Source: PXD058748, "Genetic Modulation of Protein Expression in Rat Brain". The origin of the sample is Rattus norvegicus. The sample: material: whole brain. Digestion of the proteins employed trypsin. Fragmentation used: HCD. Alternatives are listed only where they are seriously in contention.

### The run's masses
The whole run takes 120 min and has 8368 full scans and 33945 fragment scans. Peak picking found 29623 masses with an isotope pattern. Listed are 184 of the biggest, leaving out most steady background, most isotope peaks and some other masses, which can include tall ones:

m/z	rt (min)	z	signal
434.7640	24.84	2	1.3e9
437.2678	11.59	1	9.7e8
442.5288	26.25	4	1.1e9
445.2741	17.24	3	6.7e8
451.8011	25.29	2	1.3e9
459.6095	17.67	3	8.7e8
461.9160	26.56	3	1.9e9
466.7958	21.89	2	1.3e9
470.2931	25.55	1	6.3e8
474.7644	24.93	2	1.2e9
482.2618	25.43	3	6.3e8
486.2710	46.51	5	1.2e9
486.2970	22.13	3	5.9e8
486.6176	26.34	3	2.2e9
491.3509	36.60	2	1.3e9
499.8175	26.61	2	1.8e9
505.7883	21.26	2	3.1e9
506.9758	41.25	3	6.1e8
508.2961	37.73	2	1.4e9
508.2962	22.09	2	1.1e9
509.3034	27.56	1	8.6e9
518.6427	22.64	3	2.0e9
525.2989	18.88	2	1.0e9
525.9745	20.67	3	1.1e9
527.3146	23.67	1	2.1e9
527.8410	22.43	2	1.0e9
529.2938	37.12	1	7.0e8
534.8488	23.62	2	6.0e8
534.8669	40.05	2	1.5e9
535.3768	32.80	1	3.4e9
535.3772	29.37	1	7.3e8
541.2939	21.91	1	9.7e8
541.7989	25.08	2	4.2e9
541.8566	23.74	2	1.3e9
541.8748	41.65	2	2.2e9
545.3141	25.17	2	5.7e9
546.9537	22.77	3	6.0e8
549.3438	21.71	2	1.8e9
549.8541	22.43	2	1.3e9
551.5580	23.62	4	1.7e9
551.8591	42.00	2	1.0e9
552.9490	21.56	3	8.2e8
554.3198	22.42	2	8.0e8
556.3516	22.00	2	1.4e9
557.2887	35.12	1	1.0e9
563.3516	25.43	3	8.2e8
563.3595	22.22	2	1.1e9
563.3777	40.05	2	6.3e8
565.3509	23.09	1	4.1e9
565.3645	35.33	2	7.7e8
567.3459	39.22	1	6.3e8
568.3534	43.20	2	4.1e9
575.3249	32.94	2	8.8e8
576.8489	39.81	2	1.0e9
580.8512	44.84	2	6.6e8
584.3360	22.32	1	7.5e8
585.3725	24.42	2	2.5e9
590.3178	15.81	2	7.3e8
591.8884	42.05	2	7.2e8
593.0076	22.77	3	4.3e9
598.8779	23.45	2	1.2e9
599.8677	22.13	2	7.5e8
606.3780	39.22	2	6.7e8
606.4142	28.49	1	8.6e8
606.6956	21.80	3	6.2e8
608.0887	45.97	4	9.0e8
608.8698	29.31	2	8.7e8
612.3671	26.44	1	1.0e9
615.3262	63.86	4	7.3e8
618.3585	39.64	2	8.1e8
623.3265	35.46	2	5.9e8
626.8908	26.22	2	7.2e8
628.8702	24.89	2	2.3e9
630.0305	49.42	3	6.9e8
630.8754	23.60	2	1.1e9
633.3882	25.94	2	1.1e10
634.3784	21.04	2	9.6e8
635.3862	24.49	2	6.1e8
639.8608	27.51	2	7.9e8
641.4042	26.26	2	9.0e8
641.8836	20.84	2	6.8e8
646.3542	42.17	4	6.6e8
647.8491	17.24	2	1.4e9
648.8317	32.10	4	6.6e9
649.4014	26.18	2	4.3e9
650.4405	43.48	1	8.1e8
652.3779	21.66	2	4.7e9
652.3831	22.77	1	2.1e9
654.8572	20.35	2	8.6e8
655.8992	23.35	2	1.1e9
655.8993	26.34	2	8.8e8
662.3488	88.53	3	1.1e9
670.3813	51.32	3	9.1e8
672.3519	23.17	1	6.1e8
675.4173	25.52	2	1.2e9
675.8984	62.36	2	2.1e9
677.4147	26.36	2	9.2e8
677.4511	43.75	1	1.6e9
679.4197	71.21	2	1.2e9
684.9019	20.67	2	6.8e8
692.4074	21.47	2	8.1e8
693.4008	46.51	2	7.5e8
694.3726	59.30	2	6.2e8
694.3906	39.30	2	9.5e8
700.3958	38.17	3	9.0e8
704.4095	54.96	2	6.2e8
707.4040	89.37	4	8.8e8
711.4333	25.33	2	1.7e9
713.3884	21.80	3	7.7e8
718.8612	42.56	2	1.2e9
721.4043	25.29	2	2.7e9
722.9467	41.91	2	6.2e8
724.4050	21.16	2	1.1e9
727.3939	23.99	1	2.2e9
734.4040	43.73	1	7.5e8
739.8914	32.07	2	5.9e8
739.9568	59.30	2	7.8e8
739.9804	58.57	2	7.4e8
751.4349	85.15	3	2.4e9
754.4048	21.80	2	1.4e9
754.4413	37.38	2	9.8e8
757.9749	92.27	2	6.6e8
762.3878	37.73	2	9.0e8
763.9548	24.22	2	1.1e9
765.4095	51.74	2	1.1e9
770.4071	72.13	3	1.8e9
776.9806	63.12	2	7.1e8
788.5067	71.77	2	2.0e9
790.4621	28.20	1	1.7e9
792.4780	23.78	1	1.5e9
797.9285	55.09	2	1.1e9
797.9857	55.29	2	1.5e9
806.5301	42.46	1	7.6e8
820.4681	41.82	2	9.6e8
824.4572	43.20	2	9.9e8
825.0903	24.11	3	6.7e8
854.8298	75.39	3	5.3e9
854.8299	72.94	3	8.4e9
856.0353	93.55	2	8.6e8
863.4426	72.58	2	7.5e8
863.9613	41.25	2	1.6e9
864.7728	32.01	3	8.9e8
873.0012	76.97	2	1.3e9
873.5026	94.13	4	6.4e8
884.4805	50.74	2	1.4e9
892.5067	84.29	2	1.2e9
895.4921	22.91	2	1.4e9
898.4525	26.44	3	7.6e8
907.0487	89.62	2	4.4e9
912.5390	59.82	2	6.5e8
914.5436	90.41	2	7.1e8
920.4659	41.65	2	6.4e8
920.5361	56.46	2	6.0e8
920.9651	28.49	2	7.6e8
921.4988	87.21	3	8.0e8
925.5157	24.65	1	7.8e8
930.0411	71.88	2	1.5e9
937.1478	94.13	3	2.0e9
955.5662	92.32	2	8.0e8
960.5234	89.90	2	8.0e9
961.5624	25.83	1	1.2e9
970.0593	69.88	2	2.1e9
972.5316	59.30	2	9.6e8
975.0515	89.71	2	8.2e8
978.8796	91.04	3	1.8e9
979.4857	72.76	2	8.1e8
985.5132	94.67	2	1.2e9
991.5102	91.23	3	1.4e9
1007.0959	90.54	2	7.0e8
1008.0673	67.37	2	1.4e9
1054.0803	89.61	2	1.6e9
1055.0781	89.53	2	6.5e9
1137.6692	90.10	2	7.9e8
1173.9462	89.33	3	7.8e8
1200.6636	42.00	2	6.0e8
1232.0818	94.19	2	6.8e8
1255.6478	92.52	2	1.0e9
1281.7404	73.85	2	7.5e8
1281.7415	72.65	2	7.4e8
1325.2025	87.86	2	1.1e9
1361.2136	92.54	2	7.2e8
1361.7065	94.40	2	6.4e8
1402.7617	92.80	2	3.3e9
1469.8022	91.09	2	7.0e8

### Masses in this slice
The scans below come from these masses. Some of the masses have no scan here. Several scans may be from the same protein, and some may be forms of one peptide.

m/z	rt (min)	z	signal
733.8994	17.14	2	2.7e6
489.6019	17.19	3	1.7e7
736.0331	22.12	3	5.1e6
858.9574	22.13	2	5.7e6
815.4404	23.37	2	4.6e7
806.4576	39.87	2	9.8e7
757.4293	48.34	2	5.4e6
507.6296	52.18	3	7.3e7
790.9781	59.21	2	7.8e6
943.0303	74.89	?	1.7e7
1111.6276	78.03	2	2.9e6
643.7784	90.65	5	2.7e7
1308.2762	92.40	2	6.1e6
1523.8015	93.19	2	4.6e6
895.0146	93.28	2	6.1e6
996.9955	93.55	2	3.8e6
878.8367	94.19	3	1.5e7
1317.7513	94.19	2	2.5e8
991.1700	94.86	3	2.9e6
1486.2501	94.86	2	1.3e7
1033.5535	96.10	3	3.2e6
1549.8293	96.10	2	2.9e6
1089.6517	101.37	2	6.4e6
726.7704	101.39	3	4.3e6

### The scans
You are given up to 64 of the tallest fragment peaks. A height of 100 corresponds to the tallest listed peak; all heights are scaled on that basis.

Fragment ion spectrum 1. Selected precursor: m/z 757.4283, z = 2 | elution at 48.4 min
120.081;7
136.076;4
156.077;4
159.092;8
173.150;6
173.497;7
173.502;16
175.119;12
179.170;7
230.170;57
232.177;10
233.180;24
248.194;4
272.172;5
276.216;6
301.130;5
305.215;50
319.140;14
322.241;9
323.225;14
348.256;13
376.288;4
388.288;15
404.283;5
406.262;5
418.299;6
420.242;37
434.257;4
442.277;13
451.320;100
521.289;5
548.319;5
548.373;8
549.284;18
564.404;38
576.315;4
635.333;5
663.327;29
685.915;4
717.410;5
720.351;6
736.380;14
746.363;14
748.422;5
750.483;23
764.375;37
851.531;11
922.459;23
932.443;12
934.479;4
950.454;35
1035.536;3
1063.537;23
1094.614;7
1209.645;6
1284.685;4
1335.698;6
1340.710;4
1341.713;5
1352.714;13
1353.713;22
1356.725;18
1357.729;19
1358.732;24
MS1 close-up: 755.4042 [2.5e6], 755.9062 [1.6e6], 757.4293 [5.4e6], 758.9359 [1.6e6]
Fragment matches: y1 +K[TMTpro] at 451.320; y2 +I at 564.404; y3 +W at 750.483; y4 +T at 851.531; y6 +EN at 1094.614; b1 +[TMTpro]-D at 420.242; b2 +E at 549.284; b3 +N at 663.327; b4 +T at 764.375; b5 +W at 950.454; b6 +I at 1063.537; b4-H2O at 746.363; b5-H2O at 932.443; a2 at 521.289; a3 at 635.333; a4 at 736.380; a5 at 922.459; a6 at 1035.536; prec-H2O²⁺ at 748.422; imm W at 159.092; cleaved tag at 305.215
Best hit: [TMTpro]-DENTWIK[TMTpro] - fairly high
From: Activating signal cointegrator 1 complex subunit 3 (Ascc3, F1LPQ2)

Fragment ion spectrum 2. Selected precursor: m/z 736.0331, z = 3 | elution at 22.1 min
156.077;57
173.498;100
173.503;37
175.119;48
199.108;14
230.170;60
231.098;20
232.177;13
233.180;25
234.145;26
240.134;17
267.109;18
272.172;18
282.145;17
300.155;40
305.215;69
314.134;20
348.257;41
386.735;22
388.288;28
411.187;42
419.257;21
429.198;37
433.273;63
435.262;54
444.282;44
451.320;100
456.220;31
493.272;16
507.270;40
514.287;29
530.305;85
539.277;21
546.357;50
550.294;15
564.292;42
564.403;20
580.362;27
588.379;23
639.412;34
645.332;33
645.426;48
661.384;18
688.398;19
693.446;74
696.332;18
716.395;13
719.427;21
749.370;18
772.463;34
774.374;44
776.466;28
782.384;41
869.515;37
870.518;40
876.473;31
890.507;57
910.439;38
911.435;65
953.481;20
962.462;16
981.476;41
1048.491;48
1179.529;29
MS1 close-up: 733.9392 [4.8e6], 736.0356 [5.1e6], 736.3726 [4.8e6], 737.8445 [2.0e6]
Fragment matches: y1 +R at 175.119; y4 +QQV at 530.305; y5 +D at 645.332; y6 +E at 774.374; y7 +H at 911.435; y7²⁺ at 456.220; y8 +H at 1048.491; y9 +M at 1179.529; b1 +[TMTpro]-Q at 433.273; b2 +L at 546.357; b3 +V at 645.426; b4 +M at 776.466; b5 +N at 890.507; b6²⁺ +H at 514.287; cleaved tag at 305.215
Best hit: [TMTpro]-QLVMNHMHHEDQQVR - high
From: V-type proton ATPase subunit H (Atp6v1h, A0A8I5ZWI2)

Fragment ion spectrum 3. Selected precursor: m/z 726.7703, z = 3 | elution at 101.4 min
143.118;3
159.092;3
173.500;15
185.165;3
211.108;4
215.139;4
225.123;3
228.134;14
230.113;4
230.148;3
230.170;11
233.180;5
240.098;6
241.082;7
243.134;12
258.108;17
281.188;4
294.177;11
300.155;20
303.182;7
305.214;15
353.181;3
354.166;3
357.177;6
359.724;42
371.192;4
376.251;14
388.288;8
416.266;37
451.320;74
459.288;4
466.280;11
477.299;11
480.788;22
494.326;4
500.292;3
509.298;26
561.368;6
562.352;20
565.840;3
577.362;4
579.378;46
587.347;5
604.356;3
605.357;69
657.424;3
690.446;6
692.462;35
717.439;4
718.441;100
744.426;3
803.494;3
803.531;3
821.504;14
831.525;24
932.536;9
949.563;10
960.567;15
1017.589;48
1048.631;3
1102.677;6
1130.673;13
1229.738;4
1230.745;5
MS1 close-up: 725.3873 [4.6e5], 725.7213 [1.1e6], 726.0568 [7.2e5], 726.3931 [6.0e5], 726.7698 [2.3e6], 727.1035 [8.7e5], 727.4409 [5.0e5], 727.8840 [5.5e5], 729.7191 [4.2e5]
Fragment matches: y1 +K[TMTpro] at 451.320; y2 +Q at 579.378; y3 +L at 692.462; y4 +E at 821.504; y5 +Q at 949.563; y6 +V at 1048.631; b1 +[TMTpro]-A at 376.251; b2 +T at 477.299; b3 +Q at 605.357; b4 +L at 718.441; b5 +L at 831.525; b6 +E at 960.567; b7 +G at 1017.589; b8 +L at 1130.673; b9 +V at 1229.738; y2-H2O at 561.368; y2-NH3 at 562.352; y4-H2O at 803.494; y5-NH3 at 932.536; y5-H2O²⁺ at 466.280; b2-H2O at 459.288; b3-H2O at 587.347; a3 at 577.362; a4 at 690.446; a5 at 803.531; a8 at 1102.677; LE-CO internal at 215.139; LE-H2O internal at 225.123; VQ internal at 228.134; TQ internal at 230.113; QE-H2O internal at 240.098; LE internal at 243.134; QE internal at 258.108; LEG internal at 300.155; QEL-H2O internal at 353.181; VQE internal at 357.177; QEL internal at 371.192; cleaved tag at 305.214; b9+i at 1230.745
Best hit: [TMTpro]-ATQLLEGLVQELQK[TMTpro] - high
From: Signal transducer and activator of transcription 5A (Stat5a, Q62771) (or a close relative)

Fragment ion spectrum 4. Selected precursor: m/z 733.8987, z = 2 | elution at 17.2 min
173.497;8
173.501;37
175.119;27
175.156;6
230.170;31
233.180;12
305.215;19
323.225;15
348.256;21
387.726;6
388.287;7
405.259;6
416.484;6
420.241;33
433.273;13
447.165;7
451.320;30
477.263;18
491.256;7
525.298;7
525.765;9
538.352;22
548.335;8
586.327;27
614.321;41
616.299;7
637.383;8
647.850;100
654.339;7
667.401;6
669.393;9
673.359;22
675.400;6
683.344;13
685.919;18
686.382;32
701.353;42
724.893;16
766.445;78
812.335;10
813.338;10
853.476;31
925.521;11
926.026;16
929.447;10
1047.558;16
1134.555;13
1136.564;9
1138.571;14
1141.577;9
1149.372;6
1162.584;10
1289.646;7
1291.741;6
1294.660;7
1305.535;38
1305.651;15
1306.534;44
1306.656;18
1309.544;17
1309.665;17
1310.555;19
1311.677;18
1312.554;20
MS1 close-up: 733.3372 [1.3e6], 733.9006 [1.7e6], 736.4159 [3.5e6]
Fragment matches: y1 +K[TMTpro] at 451.320; y2 +S at 538.352; y3 +M at 669.393; y4 +P at 766.445; y5 +S at 853.476; y7 +GH at 1047.558; b1 +[TMTpro]-D at 420.241; b2 +G at 477.263; b3 +H at 614.321; b4 +S at 701.353; b6 +PM at 929.447; b4-H2O at 683.344; a3 at 586.327; a4 at 673.359; prec-H2O²⁺ at 724.893; cleaved tag at 305.215
Best hit: [TMTpro]-DGHSPMSK[TMTpro] - high
From: Microtubule-associated protein 1A (Map1a, P34926)

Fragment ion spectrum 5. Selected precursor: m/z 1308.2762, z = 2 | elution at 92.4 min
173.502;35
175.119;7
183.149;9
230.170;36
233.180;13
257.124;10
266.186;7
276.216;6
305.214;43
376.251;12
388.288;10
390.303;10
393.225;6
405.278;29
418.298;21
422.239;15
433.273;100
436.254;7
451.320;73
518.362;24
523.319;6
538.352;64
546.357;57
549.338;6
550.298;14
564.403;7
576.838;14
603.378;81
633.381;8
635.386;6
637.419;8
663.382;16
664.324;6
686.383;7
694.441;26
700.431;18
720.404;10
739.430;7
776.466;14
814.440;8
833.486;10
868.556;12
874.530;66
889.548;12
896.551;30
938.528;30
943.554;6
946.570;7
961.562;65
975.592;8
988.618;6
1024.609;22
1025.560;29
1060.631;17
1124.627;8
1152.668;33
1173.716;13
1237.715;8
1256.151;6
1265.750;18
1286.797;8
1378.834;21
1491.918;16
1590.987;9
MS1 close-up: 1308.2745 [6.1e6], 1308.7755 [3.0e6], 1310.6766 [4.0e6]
Fragment matches: y1 +K[TMTpro] at 451.320; y2 +S at 538.352; y3 +V at 637.419; y4 +G at 694.441; y6 +PM[Oxidation] at 938.528; y7 +S at 1025.560; y8 +V at 1124.627; y9 +L at 1237.715; b1 +[TMTpro]-Q at 433.273; b2 +L at 546.357; b3 +G at 603.378; b4 +P at 700.431; b6 +PV at 896.551; b7 +Q at 1024.609; b8 +Q at 1152.668; b9 +I at 1265.750; b10 +I at 1378.834; b11 +L at 1491.918; b12 +V at 1590.987; y6-CH4SO at 874.530; y7-CH4SO at 961.562; y8-CH4SO at 1060.631; y9-CH4SO at 1173.716; y10-CH4SO at 1286.797; a1 at 405.278; a2 at 518.362; a6 at 868.556; QQ internal at 257.124; PPVQ internal at 422.239; PPVQQ internal at 550.298; PPVQQI internal at 663.382; cleaved tag at 305.214
Best hit: [TMTpro]-QLGPPVQQIILVSPM[Oxidation]GVSK[TMTpro] - high
From: General vesicular transport factor p115 (Uso1, P41542)

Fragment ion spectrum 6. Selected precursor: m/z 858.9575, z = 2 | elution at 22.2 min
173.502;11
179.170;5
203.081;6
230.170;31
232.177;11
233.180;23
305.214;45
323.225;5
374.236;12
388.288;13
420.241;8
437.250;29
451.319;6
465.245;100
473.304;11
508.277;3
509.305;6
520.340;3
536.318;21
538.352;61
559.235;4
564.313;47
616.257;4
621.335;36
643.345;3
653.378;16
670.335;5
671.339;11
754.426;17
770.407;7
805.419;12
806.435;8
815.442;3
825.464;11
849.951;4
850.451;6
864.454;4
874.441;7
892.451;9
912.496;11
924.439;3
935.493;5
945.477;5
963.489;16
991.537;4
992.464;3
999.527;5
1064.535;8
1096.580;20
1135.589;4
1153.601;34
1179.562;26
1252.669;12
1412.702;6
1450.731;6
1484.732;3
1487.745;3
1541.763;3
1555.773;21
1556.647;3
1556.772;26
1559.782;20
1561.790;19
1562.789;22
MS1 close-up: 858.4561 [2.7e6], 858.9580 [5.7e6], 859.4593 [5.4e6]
Fragment matches: y2 +K[TMTpro]S at 538.352; y3 +D at 653.378; y4 +T at 754.426; y5 +A at 825.464; y6 +S at 912.496; y7 +S at 999.527; y8 +P at 1096.580; y9 +G at 1153.601; y10 +V at 1252.669; b1 +[TMTpro]-C[Carbamidomethyl] at 465.245; b2 +V at 564.313; b3 +G at 621.335; b5 +PS at 805.419; b6 +S at 892.451; b7 +A at 963.489; b8 +T at 1064.535; b9 +D at 1179.562; b10²⁺ +K[TMTpro] at 806.435; y2-H2O at 520.340; y9-H2O at 1135.589; b6-H2O at 874.441; b7-H2O at 945.477; a1 at 437.250; a2 at 536.318; a6 at 864.454; a7 at 935.493; prec-H2O²⁺ at 849.951; prec-NH3²⁺ at 850.451; PSSATD internal at 559.235; cleaved tag at 305.214
Best hit: [TMTpro]-C[Carbamidomethyl]VGPSSATDK[TMTpro]S - high
From: Thioredoxin-related transmembrane protein 1 (Tmx1, A0A8I6A1Z5)

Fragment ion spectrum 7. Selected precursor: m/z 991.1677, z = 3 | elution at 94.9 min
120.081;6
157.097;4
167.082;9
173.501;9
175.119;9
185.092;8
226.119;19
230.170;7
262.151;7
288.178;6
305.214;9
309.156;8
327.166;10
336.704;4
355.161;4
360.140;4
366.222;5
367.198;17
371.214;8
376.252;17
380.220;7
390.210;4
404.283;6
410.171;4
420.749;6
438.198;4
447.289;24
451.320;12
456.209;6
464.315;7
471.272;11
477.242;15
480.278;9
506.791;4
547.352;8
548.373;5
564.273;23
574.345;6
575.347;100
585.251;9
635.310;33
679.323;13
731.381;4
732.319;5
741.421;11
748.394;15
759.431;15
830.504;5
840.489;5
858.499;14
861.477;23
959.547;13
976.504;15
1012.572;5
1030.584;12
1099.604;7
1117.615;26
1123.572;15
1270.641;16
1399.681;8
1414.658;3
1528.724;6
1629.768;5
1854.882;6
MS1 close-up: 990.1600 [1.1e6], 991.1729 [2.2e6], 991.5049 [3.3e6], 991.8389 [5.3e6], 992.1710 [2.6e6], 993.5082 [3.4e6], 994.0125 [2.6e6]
Fragment matches: y1 +R at 175.119; y2 +S at 262.151; y3 +Q at 390.210; y4 +S at 477.242; y5 +S at 564.273; y6 +A at 635.310; y7 +I at 748.394; y8 +L at 861.477; y9 +D at 976.504; y10 +F at 1123.572; y11 +F at 1270.641; y12 +E at 1399.681; y13 +E at 1528.724; y14 +T at 1629.768; y16 +PQ at 1854.882; b1 +[TMTpro]-A at 376.252; b2 +A at 447.289; b3 +Q at 575.347; b5 +PS at 759.431; b6 +V at 858.499; b7 +T at 959.547; b8 +A at 1030.584; b9 +S at 1117.615; y6-H2O²⁺ at 309.156; b5-H2O at 741.421; b6-H2O at 840.489; b8-H2O at 1012.572; b9-H2O at 1099.604; a3 at 547.352; a6 at 830.504; PS-CO internal at 157.097; PS-H2O internal at 167.082; PS internal at 185.092; QP internal at 226.119; PQT internal at 327.166; TEE internal at 360.140; FFD internal at 410.171; PQTE internal at 456.209; PQTEE internal at 585.251; PQTEEF internal at 732.319; imm F at 120.081; cleaved tag at 305.214
Best hit: [TMTpro]-AAQPSVTASPQTEEFFDLIASSQSR - high
From: G-protein-signaling modulator 1 (Gpsm1, Q9R080)

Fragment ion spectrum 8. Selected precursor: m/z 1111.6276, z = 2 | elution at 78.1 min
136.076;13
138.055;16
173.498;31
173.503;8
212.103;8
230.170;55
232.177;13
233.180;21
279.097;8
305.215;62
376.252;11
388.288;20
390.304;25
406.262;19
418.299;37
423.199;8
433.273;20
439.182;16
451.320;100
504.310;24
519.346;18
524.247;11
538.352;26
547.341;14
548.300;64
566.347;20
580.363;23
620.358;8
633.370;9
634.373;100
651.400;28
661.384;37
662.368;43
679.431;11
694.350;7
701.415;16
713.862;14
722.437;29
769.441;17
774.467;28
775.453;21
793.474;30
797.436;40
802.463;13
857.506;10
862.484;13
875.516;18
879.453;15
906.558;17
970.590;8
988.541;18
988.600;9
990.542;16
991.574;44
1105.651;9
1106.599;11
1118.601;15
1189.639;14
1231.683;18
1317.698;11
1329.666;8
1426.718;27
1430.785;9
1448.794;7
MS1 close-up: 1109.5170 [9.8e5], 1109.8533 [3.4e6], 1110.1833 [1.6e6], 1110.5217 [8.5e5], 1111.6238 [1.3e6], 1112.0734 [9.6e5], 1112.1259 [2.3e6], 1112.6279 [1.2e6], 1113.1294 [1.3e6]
Fragment matches: y1 +K[TMTpro] at 451.320; y2 +D at 566.347; y3 +L at 679.431; y4 +N at 793.474; y6 +PT at 991.574; y7 +D at 1106.599; y10 +TLQ at 1448.794; b1 +[TMTpro]-Q at 433.273; b2 +D at 548.300; b3 +I at 661.384; b4 +I at 774.467; b5 +T at 875.516; b6 +L at 988.600; b8 +QD at 1231.683; y10-H2O at 1430.785; b5-H2O at 857.506; b6-H2O at 970.590; cleaved tag at 305.215
Best hit: [TMTpro]-QDIITLQDPTNLDK[TMTpro] - high
From: RING-type E3 ubiquitin-protein ligase PPIL2 (Ppil2, A6JSN3)
Probably mixed in: [TMTpro]-IEDLSQQAQLAAAEK[TMTpro] [z=2] - b2 at 547.341; y2 at 580.363; y3 at 651.400; b3 at 662.368; y4 at 722.437; b4 at 775.453; b5 at 862.484; y6 at 906.558; b6 at 990.542; y8 at 1105.651; b7 at 1118.601; b8 at 1189.639; b9 at 1317.698

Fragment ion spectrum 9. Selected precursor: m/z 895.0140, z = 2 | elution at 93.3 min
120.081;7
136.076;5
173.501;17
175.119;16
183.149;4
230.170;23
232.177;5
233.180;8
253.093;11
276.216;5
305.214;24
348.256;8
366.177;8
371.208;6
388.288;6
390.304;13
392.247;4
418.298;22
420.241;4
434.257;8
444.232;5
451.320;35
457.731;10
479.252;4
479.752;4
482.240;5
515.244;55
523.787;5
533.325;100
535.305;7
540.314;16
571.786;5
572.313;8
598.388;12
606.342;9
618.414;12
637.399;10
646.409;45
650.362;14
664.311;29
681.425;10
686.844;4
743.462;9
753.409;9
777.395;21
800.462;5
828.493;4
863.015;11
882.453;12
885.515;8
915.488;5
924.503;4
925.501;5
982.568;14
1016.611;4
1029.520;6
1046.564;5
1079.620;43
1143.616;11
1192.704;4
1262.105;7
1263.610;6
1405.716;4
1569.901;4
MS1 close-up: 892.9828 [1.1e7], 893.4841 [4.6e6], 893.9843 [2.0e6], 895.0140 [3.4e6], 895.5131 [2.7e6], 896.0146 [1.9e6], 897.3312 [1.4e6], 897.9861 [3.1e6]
Fragment matches: y1 +K[TMTpro] at 451.320; y2 +F at 598.388; y6 at 1046.564; y6²⁺ at 523.787; y7 +P at 1143.616; y7²⁺ at 572.313; b1 +[TMTpro]-L at 418.298; b2 +D at 533.325; b3 +L at 646.409; b4 +P at 743.462; y3-CH4SO at 681.425; y4-CH4SO at 828.493; y5-CH4SO at 885.515; y6-CH4SO at 982.568; y7-CH4SO at 1079.620; y7-CH4SO²⁺ at 540.314; y8-CH4SO at 1192.704; a1 at 390.304; a3 at 618.414; prec-CH4SO²⁺ at 863.015; imm F at 120.081; cleaved tag at 305.214
Best hit: [TMTpro]-LDLPPGFM[Oxidation]FK[TMTpro] - high
From: Myc box-dependent-interacting protein 1 (Bin1, O08839)

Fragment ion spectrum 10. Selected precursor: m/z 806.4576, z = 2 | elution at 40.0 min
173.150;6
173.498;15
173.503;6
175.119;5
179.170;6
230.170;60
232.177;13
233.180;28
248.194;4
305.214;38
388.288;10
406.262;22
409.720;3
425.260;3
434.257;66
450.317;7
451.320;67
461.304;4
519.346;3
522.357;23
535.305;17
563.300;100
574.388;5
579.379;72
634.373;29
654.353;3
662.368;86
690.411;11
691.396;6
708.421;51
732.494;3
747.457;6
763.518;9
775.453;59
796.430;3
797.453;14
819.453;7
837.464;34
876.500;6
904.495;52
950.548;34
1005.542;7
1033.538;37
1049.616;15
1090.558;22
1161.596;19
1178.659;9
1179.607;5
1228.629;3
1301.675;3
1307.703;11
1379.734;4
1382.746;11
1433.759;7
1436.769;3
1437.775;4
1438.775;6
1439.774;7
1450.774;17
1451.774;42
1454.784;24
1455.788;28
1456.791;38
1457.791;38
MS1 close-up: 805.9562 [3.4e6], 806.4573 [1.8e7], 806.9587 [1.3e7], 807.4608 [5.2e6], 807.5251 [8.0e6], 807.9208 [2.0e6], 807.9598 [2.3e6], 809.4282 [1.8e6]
Fragment matches: y1 +K[TMTpro] at 451.320; y2 +A at 522.357; y3 +G at 579.379; y4 +E at 708.421; y5 +E at 837.464; y6 +L at 950.548; y7 +V at 1049.616; y8 +E at 1178.659; b1 +[TMTpro]-E at 434.257; b2 +E at 563.300; b3 +V at 662.368; b4 +L at 775.453; b5 +E at 904.495; b6 +E at 1033.538; b7 +G at 1090.558; b8 +A at 1161.596; y4-H2O at 690.411; y4-NH3 at 691.396; y5-H2O at 819.453; a1 at 406.262; a2 at 535.305; a3 at 634.373; a4 at 747.457; a5 at 876.500; a6 at 1005.542; prec-H2O²⁺ at 797.453; cleaved tag at 305.214
Best hit: [TMTpro]-EEVLEEGAK[TMTpro] - high
From: Microtubule-associated protein 1A (Map1a, P34926)

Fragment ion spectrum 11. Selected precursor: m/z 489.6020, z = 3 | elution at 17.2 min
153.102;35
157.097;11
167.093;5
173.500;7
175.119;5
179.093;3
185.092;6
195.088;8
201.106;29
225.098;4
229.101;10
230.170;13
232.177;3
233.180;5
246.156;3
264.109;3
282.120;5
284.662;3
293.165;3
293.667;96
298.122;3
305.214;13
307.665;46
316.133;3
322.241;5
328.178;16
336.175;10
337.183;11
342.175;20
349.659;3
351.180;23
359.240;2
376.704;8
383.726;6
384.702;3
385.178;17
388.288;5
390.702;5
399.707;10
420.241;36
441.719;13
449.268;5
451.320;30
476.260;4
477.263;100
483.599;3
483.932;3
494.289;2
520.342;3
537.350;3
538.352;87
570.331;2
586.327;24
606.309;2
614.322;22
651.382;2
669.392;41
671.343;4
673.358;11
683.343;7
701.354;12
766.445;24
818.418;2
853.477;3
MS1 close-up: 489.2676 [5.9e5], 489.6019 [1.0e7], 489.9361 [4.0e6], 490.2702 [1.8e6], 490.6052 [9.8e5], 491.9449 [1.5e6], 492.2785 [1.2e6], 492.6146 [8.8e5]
Same neutral mass as scan 4, at another charge and at about the same time. Recurring here: scan 4's b2, b3, b4, y1, y2, y3, y4 and y5.
Fragment matches: y1 +K[TMTpro] at 451.320; y2 +S at 538.352; y3 +M at 669.392; y4 +P at 766.445; y4²⁺ at 383.726; y5 +S at 853.477; b1 +[TMTpro]-D at 420.241; b2 +G at 477.263; b3 +H at 614.322; b3²⁺ at 307.665; b4 +S at 701.354; b4²⁺ at 351.180; b5²⁺ +P at 399.707; y2-H2O at 520.342; y3-H2O at 651.382; b4-H2O at 683.343; b4-H2O²⁺ at 342.175; b5-H2O²⁺ at 390.702; a2 at 449.268; a3 at 586.327; a4 at 673.358; prec-H2O³⁺ at 483.599; SP-CO internal at 157.097; GH-CO internal at 167.093; SP internal at 185.092; GH internal at 195.088; PM-CO internal at 201.106; HS internal at 225.098; PM internal at 229.101; GHS-H2O internal at 264.109; GHS internal at 282.120; SPM-H2O internal at 298.122; SPM internal at 316.133; cleaved tag at 305.214; prec-H2O³⁺+i at 483.932
Best hit: [TMTpro]-DGHSPMSK[TMTpro] - high
From: Microtubule-associated protein 1A (Map1a, P34926)

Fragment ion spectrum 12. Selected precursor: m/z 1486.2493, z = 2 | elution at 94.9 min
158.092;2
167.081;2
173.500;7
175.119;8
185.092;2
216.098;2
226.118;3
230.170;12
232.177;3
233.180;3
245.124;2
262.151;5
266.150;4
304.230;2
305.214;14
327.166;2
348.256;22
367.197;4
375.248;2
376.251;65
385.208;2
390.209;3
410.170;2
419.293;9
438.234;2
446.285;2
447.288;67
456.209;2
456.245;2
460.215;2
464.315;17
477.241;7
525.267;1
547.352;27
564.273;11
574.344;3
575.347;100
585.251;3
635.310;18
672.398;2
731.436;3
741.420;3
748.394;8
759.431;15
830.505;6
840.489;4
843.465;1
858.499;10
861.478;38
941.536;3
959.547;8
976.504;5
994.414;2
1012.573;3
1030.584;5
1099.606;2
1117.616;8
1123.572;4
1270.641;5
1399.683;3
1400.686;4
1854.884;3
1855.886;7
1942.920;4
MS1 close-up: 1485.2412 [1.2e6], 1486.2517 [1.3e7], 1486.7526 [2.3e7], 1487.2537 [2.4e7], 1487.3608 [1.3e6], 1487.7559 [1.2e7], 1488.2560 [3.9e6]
Same neutral mass as scan 7, at another charge and at about the same time. The peaks in common include scan 7's y6, y7, y8, y9, y10, y11, y12 and y16.
Fragment matches: y1 +R at 175.119; y2 +S at 262.151; y3 +Q at 390.209; y4 +S at 477.241; y5 +S at 564.273; y6 +A at 635.310; y7 +I at 748.394; y8 +L at 861.478; y9 +D at 976.504; y10 +F at 1123.572; y11 +F at 1270.641; y12 +E at 1399.683; y16 at 1854.884; b1 +[TMTpro]-A at 376.251; b2 +A at 447.288; b3 +Q at 575.347; b4 +P at 672.398; b5 +S at 759.431; b6 +V at 858.499; b7 +T at 959.547; b8 +A at 1030.584; b9 +S at 1117.616; y1-NH3 at 158.092; y2-NH3 at 245.124; y4-NH3 at 460.215; y8-H2O at 843.465; b5-H2O at 741.420; b6-H2O at 840.489; b7-H2O at 941.536; b8-H2O at 1012.573; b9-H2O at 1099.606; a1 at 348.256; a2 at 419.293; a3 at 547.352; a5 at 731.436; a6 at 830.505; PS-H2O internal at 167.081; PS internal at 185.092; SQ internal at 216.098; QP internal at 226.118; PQT internal at 327.166; PSVT internal at 385.208; FFD internal at 410.170; PQTE internal at 456.209; PSVTA internal at 456.245; PQTEE internal at 585.251; cleaved tag at 305.214; y12+i at 1400.686
Best hit: [TMTpro]-AAQPSVTASPQTEEFFDLIASSQSR - high
From: G-protein-signaling modulator 1 (Gpsm1, Q9R080)

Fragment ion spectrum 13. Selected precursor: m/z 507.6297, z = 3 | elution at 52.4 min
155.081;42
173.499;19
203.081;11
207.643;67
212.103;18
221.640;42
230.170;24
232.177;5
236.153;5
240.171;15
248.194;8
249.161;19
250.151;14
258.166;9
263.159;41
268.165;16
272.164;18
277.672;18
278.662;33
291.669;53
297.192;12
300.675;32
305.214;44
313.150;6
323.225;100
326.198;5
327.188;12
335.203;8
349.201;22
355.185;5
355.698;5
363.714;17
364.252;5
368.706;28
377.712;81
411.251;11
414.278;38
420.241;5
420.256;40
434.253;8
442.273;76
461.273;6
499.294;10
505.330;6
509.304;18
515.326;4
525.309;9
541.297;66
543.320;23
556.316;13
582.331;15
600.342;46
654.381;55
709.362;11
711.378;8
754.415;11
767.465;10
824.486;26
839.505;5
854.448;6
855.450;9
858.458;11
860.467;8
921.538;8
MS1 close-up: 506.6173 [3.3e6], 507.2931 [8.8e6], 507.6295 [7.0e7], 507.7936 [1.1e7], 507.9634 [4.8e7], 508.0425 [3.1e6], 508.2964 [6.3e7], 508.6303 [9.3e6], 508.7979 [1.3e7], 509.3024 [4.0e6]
Fragment matches: y5 at 921.538; y5²⁺ at 461.273; b1 +[TMTpro]-H at 442.273; b1²⁺ at 221.640; b2 +T at 543.320; b2²⁺ at 272.164; b3 +G at 600.342; b3²⁺ at 300.675; b2-H2O at 525.309; b2-H2O²⁺ at 263.159; b3-H2O at 582.331; b3-H2O²⁺ at 291.669; b4-H2O at 711.378; a1 at 414.278; a2 at 515.326; cleaved tag at 305.214
Best hit: [TMTpro]-HTGEGQK[TMTpro]R - medium
From: Metaxin 2 (Mtx2, A0A8I6A0S6), if the peptide is right

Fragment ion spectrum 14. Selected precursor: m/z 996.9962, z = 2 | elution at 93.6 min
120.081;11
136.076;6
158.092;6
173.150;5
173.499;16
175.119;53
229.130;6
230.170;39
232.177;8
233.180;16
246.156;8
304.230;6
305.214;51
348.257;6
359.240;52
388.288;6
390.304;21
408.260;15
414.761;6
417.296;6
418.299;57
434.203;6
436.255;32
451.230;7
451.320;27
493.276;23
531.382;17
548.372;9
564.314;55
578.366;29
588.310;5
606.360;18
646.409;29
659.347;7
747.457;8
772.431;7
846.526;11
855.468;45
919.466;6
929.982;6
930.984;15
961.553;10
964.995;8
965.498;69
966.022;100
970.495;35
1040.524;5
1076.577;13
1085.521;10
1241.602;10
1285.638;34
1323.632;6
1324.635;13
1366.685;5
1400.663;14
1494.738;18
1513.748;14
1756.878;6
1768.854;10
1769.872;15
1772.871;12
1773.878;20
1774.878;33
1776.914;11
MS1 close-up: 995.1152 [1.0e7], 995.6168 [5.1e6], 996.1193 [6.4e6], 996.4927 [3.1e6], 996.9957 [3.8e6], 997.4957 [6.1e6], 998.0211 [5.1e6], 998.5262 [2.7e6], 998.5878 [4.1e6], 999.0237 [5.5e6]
Fragment matches: y1 +R at 175.119; y3 +FE at 451.230; y4 +I at 564.314; b1 +[TMTpro]-M at 436.255; b2 +G at 493.276; b3 +I at 606.360; y1-NH3 at 158.092; y3-NH3 at 434.203; y11-CH4SO at 1323.632; a1 at 408.260; a3 at 578.366; prec-CH4SO²⁺ at 964.995; imm F at 120.081; cleaved tag at 305.214
Best hit: [TMTpro]-MGIM[Oxidation]NSFVNDIFER - fairly high
From: Histone H2B type 1 (Q00715)

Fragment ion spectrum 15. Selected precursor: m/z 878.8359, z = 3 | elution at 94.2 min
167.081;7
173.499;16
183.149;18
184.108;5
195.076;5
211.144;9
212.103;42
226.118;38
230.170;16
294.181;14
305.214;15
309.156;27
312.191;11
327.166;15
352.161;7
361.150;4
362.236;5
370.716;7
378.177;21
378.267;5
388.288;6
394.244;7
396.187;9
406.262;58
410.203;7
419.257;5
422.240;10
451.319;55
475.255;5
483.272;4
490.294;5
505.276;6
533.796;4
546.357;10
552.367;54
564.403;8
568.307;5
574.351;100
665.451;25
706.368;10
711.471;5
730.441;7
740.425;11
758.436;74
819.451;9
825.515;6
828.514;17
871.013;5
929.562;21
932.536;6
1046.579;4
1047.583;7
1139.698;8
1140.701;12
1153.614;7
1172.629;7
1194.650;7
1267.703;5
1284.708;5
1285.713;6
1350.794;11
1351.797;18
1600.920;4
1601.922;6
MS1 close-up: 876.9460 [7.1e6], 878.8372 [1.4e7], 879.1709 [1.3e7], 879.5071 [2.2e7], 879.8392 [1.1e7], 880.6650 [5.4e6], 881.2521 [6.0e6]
Fragment matches: y1 +K[TMTpro] at 451.319; y2 +T at 552.367; y3 +L at 665.451; y4 +Y at 828.514; y5 +T at 929.562; y7 +PI at 1139.698; y9 +PN at 1350.794; b1 +[TMTpro]-T at 406.262; b3 +PA at 574.351; b5 +PS at 758.436; b10 at 1284.708; b5-H2O at 740.425; b9-H2O at 1153.614; a1 at 378.267; a3 at 546.357; a5 at 730.441; IP-CO internal at 183.149; PN-CO internal at 184.108; IP internal at 211.144; PN internal at 212.103; PQ internal at 226.118; PIT-H2O internal at 294.181; PNP internal at 309.156; PIT internal at 312.191; PQT internal at 327.166; PSPQ internal at 410.203; IPNP internal at 422.240; PITY internal at 475.255; cleaved tag at 305.214; b10+i at 1285.713; y9+i at 1351.797
Best hit: [TMTpro]-TPAPSPQTSIPNPITYLTK[TMTpro] - high
From: NADH dehydrogenase [ubiquinone] 1 beta subcomplex subunit 10 (Ndufb10, A6HCX0)

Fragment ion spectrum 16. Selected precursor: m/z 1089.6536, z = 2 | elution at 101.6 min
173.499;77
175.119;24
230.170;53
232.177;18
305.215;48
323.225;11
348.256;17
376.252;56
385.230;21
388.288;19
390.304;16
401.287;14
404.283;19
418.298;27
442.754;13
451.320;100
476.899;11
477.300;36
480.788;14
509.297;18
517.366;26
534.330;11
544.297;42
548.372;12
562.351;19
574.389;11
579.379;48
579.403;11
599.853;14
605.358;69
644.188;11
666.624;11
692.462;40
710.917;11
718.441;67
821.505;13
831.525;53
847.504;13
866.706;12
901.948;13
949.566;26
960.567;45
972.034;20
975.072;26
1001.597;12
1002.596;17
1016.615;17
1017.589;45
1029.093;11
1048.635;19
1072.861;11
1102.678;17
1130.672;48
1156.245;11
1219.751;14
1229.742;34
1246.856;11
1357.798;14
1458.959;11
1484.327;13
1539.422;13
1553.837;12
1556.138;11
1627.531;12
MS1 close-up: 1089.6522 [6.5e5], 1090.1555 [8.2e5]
Same neutral mass as scan 3, at another charge and at about the same time. Shared peaks include scan 3's b8, b9, y1, y2, y3, y4, y5 and y6.
Fragment matches: y1 +K[TMTpro] at 451.320; y2 +Q at 579.379; y3 +L at 692.462; y4 +E at 821.505; y5 +Q at 949.566; y6 +V at 1048.635; b1 +[TMTpro]-A at 376.252; b2 +T at 477.300; b3 +Q at 605.358; b4 +L at 718.441; b5 +L at 831.525; b6 +E at 960.567; b7 +G at 1017.589; b8 +L at 1130.672; b9 +V at 1229.742; b10 +Q at 1357.798; y2-NH3 at 562.351; a1 at 348.256; a8 at 1102.678; cleaved tag at 305.215
Best hit: [TMTpro]-ATQLLEGLVQELQK[TMTpro] - high
From: Signal transducer and activator of transcription 5A (Stat5a, Q62771) (or a close relative)

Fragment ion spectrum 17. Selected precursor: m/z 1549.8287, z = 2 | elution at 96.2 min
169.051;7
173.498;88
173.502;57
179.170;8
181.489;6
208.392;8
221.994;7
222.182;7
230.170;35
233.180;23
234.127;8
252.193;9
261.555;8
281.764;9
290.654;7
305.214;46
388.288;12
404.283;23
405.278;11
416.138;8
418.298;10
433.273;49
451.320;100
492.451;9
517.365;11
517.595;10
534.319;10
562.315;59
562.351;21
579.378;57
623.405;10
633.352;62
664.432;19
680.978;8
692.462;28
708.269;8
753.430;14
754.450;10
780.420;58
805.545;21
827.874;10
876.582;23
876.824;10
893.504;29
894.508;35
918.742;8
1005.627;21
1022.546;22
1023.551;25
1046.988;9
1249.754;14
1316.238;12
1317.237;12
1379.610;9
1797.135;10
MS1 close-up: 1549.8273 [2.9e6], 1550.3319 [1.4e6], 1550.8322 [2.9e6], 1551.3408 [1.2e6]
Fragment matches: y1 +K[TMTpro] at 451.320; y2 +Q at 579.378; y3 +L at 692.462; y4 +L at 805.545; y5 +A at 876.582; y6 +E at 1005.627; b1 +[TMTpro]-Q at 433.273; b2 +E at 562.315; b3 +A at 633.352; b4 +F at 780.420; b5 +L at 893.504; b6 +E at 1022.546; y2-NH3 at 562.351; a1 at 405.278; a2 at 534.319; cleaved tag at 305.214; b6+i at 1023.551
Best hit: [TMTpro]-QEAFLENEDLGNSVGSVEALLQK[TMTpro] - high
From: Spectrin alpha chain, erythrocytic 1 (Spta1, D4A678)

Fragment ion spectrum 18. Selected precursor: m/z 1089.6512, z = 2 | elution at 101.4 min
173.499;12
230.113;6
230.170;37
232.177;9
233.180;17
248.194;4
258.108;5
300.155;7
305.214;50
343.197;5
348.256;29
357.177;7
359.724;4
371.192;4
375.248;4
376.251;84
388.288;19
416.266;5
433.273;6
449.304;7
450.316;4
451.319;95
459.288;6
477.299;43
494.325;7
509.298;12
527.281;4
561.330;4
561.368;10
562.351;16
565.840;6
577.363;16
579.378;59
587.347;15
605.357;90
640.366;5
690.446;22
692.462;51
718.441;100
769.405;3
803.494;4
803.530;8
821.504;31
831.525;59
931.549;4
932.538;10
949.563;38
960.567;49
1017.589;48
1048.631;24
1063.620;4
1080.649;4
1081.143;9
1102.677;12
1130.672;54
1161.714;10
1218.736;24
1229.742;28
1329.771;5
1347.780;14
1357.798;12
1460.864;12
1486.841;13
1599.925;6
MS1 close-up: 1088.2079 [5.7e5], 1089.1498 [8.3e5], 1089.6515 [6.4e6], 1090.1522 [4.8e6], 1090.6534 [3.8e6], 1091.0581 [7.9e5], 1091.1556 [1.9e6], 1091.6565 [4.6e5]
Same neutral mass as scan 3, in a different charge state and at about the same time. Recurring here: that scan's b8, b9, y1, y2, y3, y4, y5 and y6.
Fragment matches: y1 +K[TMTpro] at 451.319; y2 +Q at 579.378; y3 +L at 692.462; y4 +E at 821.504; y5 +Q at 949.563; y6 +V at 1048.631; y7 +L at 1161.714; y8 +G at 1218.736; y9 +E at 1347.780; y10 +L at 1460.864; b1 +[TMTpro]-A at 376.251; b2 +T at 477.299; b3 +Q at 605.357; b4 +L at 718.441; b5 +L at 831.525; b6 +E at 960.567; b7 +G at 1017.589; b8 +L at 1130.672; b9 +V at 1229.742; b10 +Q at 1357.798; b11 +E at 1486.841; b12 +L at 1599.925; y2-H2O at 561.368; y2-NH3 at 562.351; y4-H2O at 803.494; y5-H2O at 931.549; y5-NH3 at 932.538; y9-H2O at 1329.771; b2-H2O at 459.288; b3-H2O at 587.347; a1 at 348.256; a2 at 449.304; a3 at 577.363; a4 at 690.446; a5 at 803.530; a8 at 1102.677; prec-H2O²⁺ at 1080.649; prec-NH3²⁺ at 1081.143; TQ internal at 230.113; QE internal at 258.108; LEG internal at 300.155; TQL internal at 343.197; VQE internal at 357.177; QEL internal at 371.192; cleaved tag at 305.214
Best hit: [TMTpro]-ATQLLEGLVQELQK[TMTpro] - high
From: Signal transducer and activator of transcription 5A (Stat5a, Q62771) (or a close relative)

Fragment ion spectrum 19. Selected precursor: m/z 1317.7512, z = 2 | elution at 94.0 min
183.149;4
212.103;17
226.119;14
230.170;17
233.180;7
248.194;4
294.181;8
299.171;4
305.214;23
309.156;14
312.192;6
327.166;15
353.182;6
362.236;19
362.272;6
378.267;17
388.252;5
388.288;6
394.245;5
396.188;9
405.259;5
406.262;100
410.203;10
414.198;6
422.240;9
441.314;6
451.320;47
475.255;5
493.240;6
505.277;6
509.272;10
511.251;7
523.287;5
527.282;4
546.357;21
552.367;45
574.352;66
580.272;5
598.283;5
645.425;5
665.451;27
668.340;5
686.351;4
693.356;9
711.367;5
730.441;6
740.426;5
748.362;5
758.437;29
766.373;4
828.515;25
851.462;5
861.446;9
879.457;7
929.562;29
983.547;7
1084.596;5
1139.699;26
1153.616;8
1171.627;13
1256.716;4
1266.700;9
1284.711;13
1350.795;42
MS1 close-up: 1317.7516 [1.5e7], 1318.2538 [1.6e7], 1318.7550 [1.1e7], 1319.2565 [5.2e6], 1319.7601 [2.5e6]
The same neutral mass as scan 15, in a different charge state and at about the same time. Recurring here: that scan's b10, y1, y2, y3, y4, y5, y7 and y9.
Fragment matches: y1 +K[TMTpro] at 451.320; y2 +T at 552.367; y3 +L at 665.451; y4 +Y at 828.515; y5 +T at 929.562; y7 +PI at 1139.699; y9 +PN at 1350.795; b1 +[TMTpro]-T at 406.262; b3 +PA at 574.352; b5 +PS at 758.437; b7 +PQ at 983.547; b8 +T at 1084.596; b9 +S at 1171.627; b10 +I at 1284.711; b5-H2O at 740.426; b9-H2O at 1153.616; b10-H2O at 1266.700; a1 at 378.267; a3 at 546.357; a5 at 730.441; a10 at 1256.716; PN internal at 212.103; PQ internal at 226.119; PIT-H2O internal at 294.181; PNP internal at 309.156; PIT internal at 312.192; PQT internal at 327.166; PAPS internal at 353.182; PSPQ internal at 410.203; SPQT internal at 414.198; IPNP internal at 422.240; PITY internal at 475.255; PSPQT internal at 511.251; PNPIT internal at 523.287; PQTSI internal at 527.282; PSPQTS internal at 598.283; PNPITY internal at 686.351; cleaved tag at 305.214
Best hit: [TMTpro]-TPAPSPQTSIPNPITYLTK[TMTpro] - high
From: NADH dehydrogenase [ubiquinone] 1 beta subcomplex subunit 10 (Ndufb10, A6HCX0)

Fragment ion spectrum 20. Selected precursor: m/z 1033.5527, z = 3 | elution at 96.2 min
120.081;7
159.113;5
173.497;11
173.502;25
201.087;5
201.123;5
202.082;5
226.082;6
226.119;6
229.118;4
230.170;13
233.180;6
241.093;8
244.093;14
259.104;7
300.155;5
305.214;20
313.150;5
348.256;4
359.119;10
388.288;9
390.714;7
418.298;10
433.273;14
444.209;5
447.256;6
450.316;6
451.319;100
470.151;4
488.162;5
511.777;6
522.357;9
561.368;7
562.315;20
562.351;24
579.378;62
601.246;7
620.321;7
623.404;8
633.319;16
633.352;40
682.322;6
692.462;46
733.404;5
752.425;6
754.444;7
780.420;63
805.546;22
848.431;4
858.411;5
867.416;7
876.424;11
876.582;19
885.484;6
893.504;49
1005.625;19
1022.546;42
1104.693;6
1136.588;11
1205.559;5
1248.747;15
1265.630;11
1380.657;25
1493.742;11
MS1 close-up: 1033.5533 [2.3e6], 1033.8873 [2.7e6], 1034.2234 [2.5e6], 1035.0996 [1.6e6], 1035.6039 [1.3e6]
The same neutral mass as scan 17, at another charge and at about the same time. The peaks in common include scan 17's b5, b6, y1, y2, y3, y4, y5 and y6.
Fragment matches: y1 +K[TMTpro] at 451.319; y2 +Q at 579.378; y3 +L at 692.462; y4 +L at 805.546; y5 +A at 876.582; y6 +E at 1005.625; y7 +V at 1104.693; y9 +GS at 1248.747; b1 +[TMTpro]-Q at 433.273; b2 +E at 562.315; b3 +A at 633.352; b4 +F at 780.420; b5 +L at 893.504; b6 +E at 1022.546; b7 +N at 1136.588; b8 +E at 1265.630; b9 +D at 1380.657; b10 +L at 1493.742; y2-H2O at 561.368; y2-NH3 at 562.351; a4 at 752.425; EA internal at 201.087; DL-CO internal at 201.123; NS internal at 202.082; EN-H2O internal at 226.082; DL internal at 229.118; GNS-H2O internal at 241.093; EN internal at 244.093; GNS internal at 259.104; VEA internal at 300.155; NED internal at 359.119; ENED internal at 488.162; imm F at 120.081; cleaved tag at 305.214
Best hit: [TMTpro]-QEAFLENEDLGNSVGSVEALLQK[TMTpro] - high
From: Spectrin alpha chain, erythrocytic 1 (Spta1, D4A678)

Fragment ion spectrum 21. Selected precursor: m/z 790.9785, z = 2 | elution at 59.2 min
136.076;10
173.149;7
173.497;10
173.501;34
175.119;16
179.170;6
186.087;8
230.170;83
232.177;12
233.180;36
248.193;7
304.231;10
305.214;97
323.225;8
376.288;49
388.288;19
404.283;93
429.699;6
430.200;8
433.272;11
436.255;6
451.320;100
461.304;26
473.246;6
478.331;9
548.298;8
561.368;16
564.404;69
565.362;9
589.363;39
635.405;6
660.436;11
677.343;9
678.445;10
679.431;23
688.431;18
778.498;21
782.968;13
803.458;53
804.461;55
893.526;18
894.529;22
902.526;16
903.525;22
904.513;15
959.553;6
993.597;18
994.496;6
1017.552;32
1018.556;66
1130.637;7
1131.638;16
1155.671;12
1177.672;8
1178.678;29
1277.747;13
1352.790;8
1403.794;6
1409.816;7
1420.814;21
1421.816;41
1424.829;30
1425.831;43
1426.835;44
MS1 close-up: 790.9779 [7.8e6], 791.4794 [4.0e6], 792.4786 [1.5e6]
Fragment matches: y1 +K[TMTpro] at 451.320; y2 +I at 564.404; y3 +D at 679.431; y4 +V at 778.498; y5 +D at 893.526; y8 +GQV at 1177.672; b1 +[TMTpro]-V at 404.283; b2 +G at 461.304; b3 +Q at 589.363; b4 +V at 688.431; b5 +D at 803.458; b6 +V at 902.526; b7 +D at 1017.552; b8 +I at 1130.637; a1 at 376.288; a3 at 561.368; a4 at 660.436; cleaved tag at 305.214; b5+i at 804.461
Best hit: [TMTpro]-VGQVDVDIK[TMTpro] - high
From: Kinesin-like protein KIF1C (Kif1c, O35787)

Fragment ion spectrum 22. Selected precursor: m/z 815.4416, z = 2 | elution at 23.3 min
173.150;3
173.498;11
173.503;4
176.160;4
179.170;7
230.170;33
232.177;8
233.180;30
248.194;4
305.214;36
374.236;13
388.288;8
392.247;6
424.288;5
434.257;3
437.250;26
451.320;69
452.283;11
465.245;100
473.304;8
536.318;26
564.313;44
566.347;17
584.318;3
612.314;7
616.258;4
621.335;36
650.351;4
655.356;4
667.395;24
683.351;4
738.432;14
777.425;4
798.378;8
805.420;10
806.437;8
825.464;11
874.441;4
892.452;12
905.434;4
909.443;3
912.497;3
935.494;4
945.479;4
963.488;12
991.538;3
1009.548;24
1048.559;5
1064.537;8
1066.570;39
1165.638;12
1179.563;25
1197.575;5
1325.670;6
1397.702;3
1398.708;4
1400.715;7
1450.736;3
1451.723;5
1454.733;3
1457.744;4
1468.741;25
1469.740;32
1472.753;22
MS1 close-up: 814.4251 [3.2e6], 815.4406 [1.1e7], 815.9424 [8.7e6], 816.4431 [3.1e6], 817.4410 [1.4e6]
Relative to scan 6, this peptide measures about 87.03 Da lighter. Recurring here: that scan's b1, b2, b3, b5, b6, b7, b8 and b9. Shifted by that mass: that scan's y2 to 451.320 (y1 here), y3 to 566.347 (y2 here), y4 to 667.395 (y3 here), y5 to 738.432 (y4 here), y6 to 825.464 (y5 here).
Fragment matches: y1 +K[TMTpro] at 451.320; y2 +D at 566.347; y3 +T at 667.395; y4 +A at 738.432; y5 +S at 825.464; y6 +S at 912.497; y7 +P at 1009.548; y8 +G at 1066.570; y9 +V at 1165.638; b1 +[TMTpro]-C[Carbamidomethyl] at 465.245; b2 +V at 564.313; b3 +G at 621.335; b5 +PS at 805.420; b6 +S at 892.452; b7 +A at 963.488; b8 +T at 1064.537; b9 +D at 1179.563; y7-H2O at 991.538; y8-H2O at 1048.559; b6-H2O at 874.441; b7-H2O at 945.479; a1 at 437.250; a2 at 536.318; a5 at 777.425; a7 at 935.494; prec-H2O²⁺ at 806.437; cleaved tag at 305.214
Best hit: [TMTpro]-C[Carbamidomethyl]VGPSSATDK[TMTpro] - high
From: Thioredoxin-related transmembrane protein 1 (Tmx1, A0A8I6A1Z5)

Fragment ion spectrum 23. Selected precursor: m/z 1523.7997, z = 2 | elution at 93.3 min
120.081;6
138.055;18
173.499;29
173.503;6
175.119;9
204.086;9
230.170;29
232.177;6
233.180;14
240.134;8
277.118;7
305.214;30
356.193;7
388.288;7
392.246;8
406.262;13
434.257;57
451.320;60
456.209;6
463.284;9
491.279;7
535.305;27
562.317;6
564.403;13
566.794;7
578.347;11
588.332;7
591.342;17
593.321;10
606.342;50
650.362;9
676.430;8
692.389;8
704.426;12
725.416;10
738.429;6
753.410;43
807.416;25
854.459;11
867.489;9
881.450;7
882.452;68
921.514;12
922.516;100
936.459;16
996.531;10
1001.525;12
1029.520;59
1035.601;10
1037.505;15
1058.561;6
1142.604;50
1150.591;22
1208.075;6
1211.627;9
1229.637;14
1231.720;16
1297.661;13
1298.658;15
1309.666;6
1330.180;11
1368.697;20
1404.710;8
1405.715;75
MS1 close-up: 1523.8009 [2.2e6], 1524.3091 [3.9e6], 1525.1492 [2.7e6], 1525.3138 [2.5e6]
Fragment matches: y1 +K[TMTpro] at 451.320; y2 +L at 564.403; b2 +[TMTpro]-GT at 463.284; b3 +Q at 591.342; b4 +L at 704.426; b5 +Y at 867.489; b6 +E at 996.531; b9 +ANQ at 1309.666; b10-NH3 at 1405.715; a4 at 676.430; imm F at 120.081; cleaved tag at 305.214
Best hit: [TMTpro]-GTQLYEANQLLQFENNAEDLK[TMTpro] - fairly high
From: Spectrin alpha chain, erythrocytic 1 (Spta1, D4A678)

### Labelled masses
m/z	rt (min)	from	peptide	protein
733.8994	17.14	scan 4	[TMTpro]-DGHSPMSK[TMTpro]	Map1a
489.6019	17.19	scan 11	[TMTpro]-DGHSPMSK[TMTpro]	Map1a
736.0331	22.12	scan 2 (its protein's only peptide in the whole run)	[TMTpro]-QLVMNHMHHEDQQVR	Atp6v1h (rests on one peptide)
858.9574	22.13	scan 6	[TMTpro]-C[Carbamidomethyl]VGPSSATDK[TMTpro]S	Tmx1
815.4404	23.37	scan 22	[TMTpro]-C[Carbamidomethyl]VGPSSATDK[TMTpro]	Tmx1
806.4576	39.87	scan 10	[TMTpro]-EEVLEEGAK[TMTpro]	Map1a
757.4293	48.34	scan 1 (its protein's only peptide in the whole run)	[TMTpro]-DENTWIK[TMTpro]	Ascc3 (rests on one peptide)
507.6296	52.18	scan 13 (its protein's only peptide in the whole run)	[TMTpro]-HTGEGQK[TMTpro]R (uncertain)	Mtx2, if the peptide is right (rests on one peptide)
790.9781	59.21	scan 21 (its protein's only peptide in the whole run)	[TMTpro]-VGQVDVDIK[TMTpro]	Kif1c (rests on one peptide)
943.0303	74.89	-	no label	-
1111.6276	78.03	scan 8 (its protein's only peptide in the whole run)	[TMTpro]-QDIITLQDPTNLDK[TMTpro]	Ppil2 (rests on one peptide)
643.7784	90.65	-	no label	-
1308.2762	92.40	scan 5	[TMTpro]-QLGPPVQQIILVSPM[Oxidation]GVSK[TMTpro]	Uso1
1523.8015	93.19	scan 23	[TMTpro]-GTQLYEANQLLQFENNAEDLK[TMTpro]	Spta1
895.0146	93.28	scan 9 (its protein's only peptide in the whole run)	[TMTpro]-LDLPPGFM[Oxidation]FK[TMTpro]	Bin1 (rests on one peptide)
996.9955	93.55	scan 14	[TMTpro]-MGIM[Oxidation]NSFVNDIFER	Histone H2B type 1 (Q00715)
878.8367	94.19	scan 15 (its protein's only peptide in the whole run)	[TMTpro]-TPAPSPQTSIPNPITYLTK[TMTpro]	Ndufb10 (rests on one peptide)
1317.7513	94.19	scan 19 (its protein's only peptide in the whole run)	[TMTpro]-TPAPSPQTSIPNPITYLTK[TMTpro]	Ndufb10 (rests on one peptide)
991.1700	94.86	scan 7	[TMTpro]-AAQPSVTASPQTEEFFDLIASSQSR	Gpsm1
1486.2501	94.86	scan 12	[TMTpro]-AAQPSVTASPQTEEFFDLIASSQSR	Gpsm1
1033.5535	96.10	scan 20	[TMTpro]-QEAFLENEDLGNSVGSVEALLQK[TMTpro]	Spta1
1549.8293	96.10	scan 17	[TMTpro]-QEAFLENEDLGNSVGSVEALLQK[TMTpro]	Spta1
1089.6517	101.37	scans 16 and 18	[TMTpro]-ATQLLEGLVQELQK[TMTpro]	Stat5a (or a close relative)
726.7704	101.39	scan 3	[TMTpro]-ATQLLEGLVQELQK[TMTpro]	Stat5a (or a close relative)

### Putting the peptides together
- Scans 4, 10 and 11: 2 peptides of Microtubule-associated protein 1A (Map1a, P34926). These scans cover residues 338-346 and 2632-2639 of its 2774 residues.
- Scans 6 and 22: 2 peptides of Thioredoxin-related transmembrane protein 1 (Tmx1, A0A8I6A1Z5). These scans cover residues 338-348 of its 348 residues.
- Scans 17, 20 and 23: 2 peptides of Spectrin alpha chain, erythrocytic 1 (Spta1, D4A678). These scans cover residues 493-515 and 678-698 of its 2415 residues.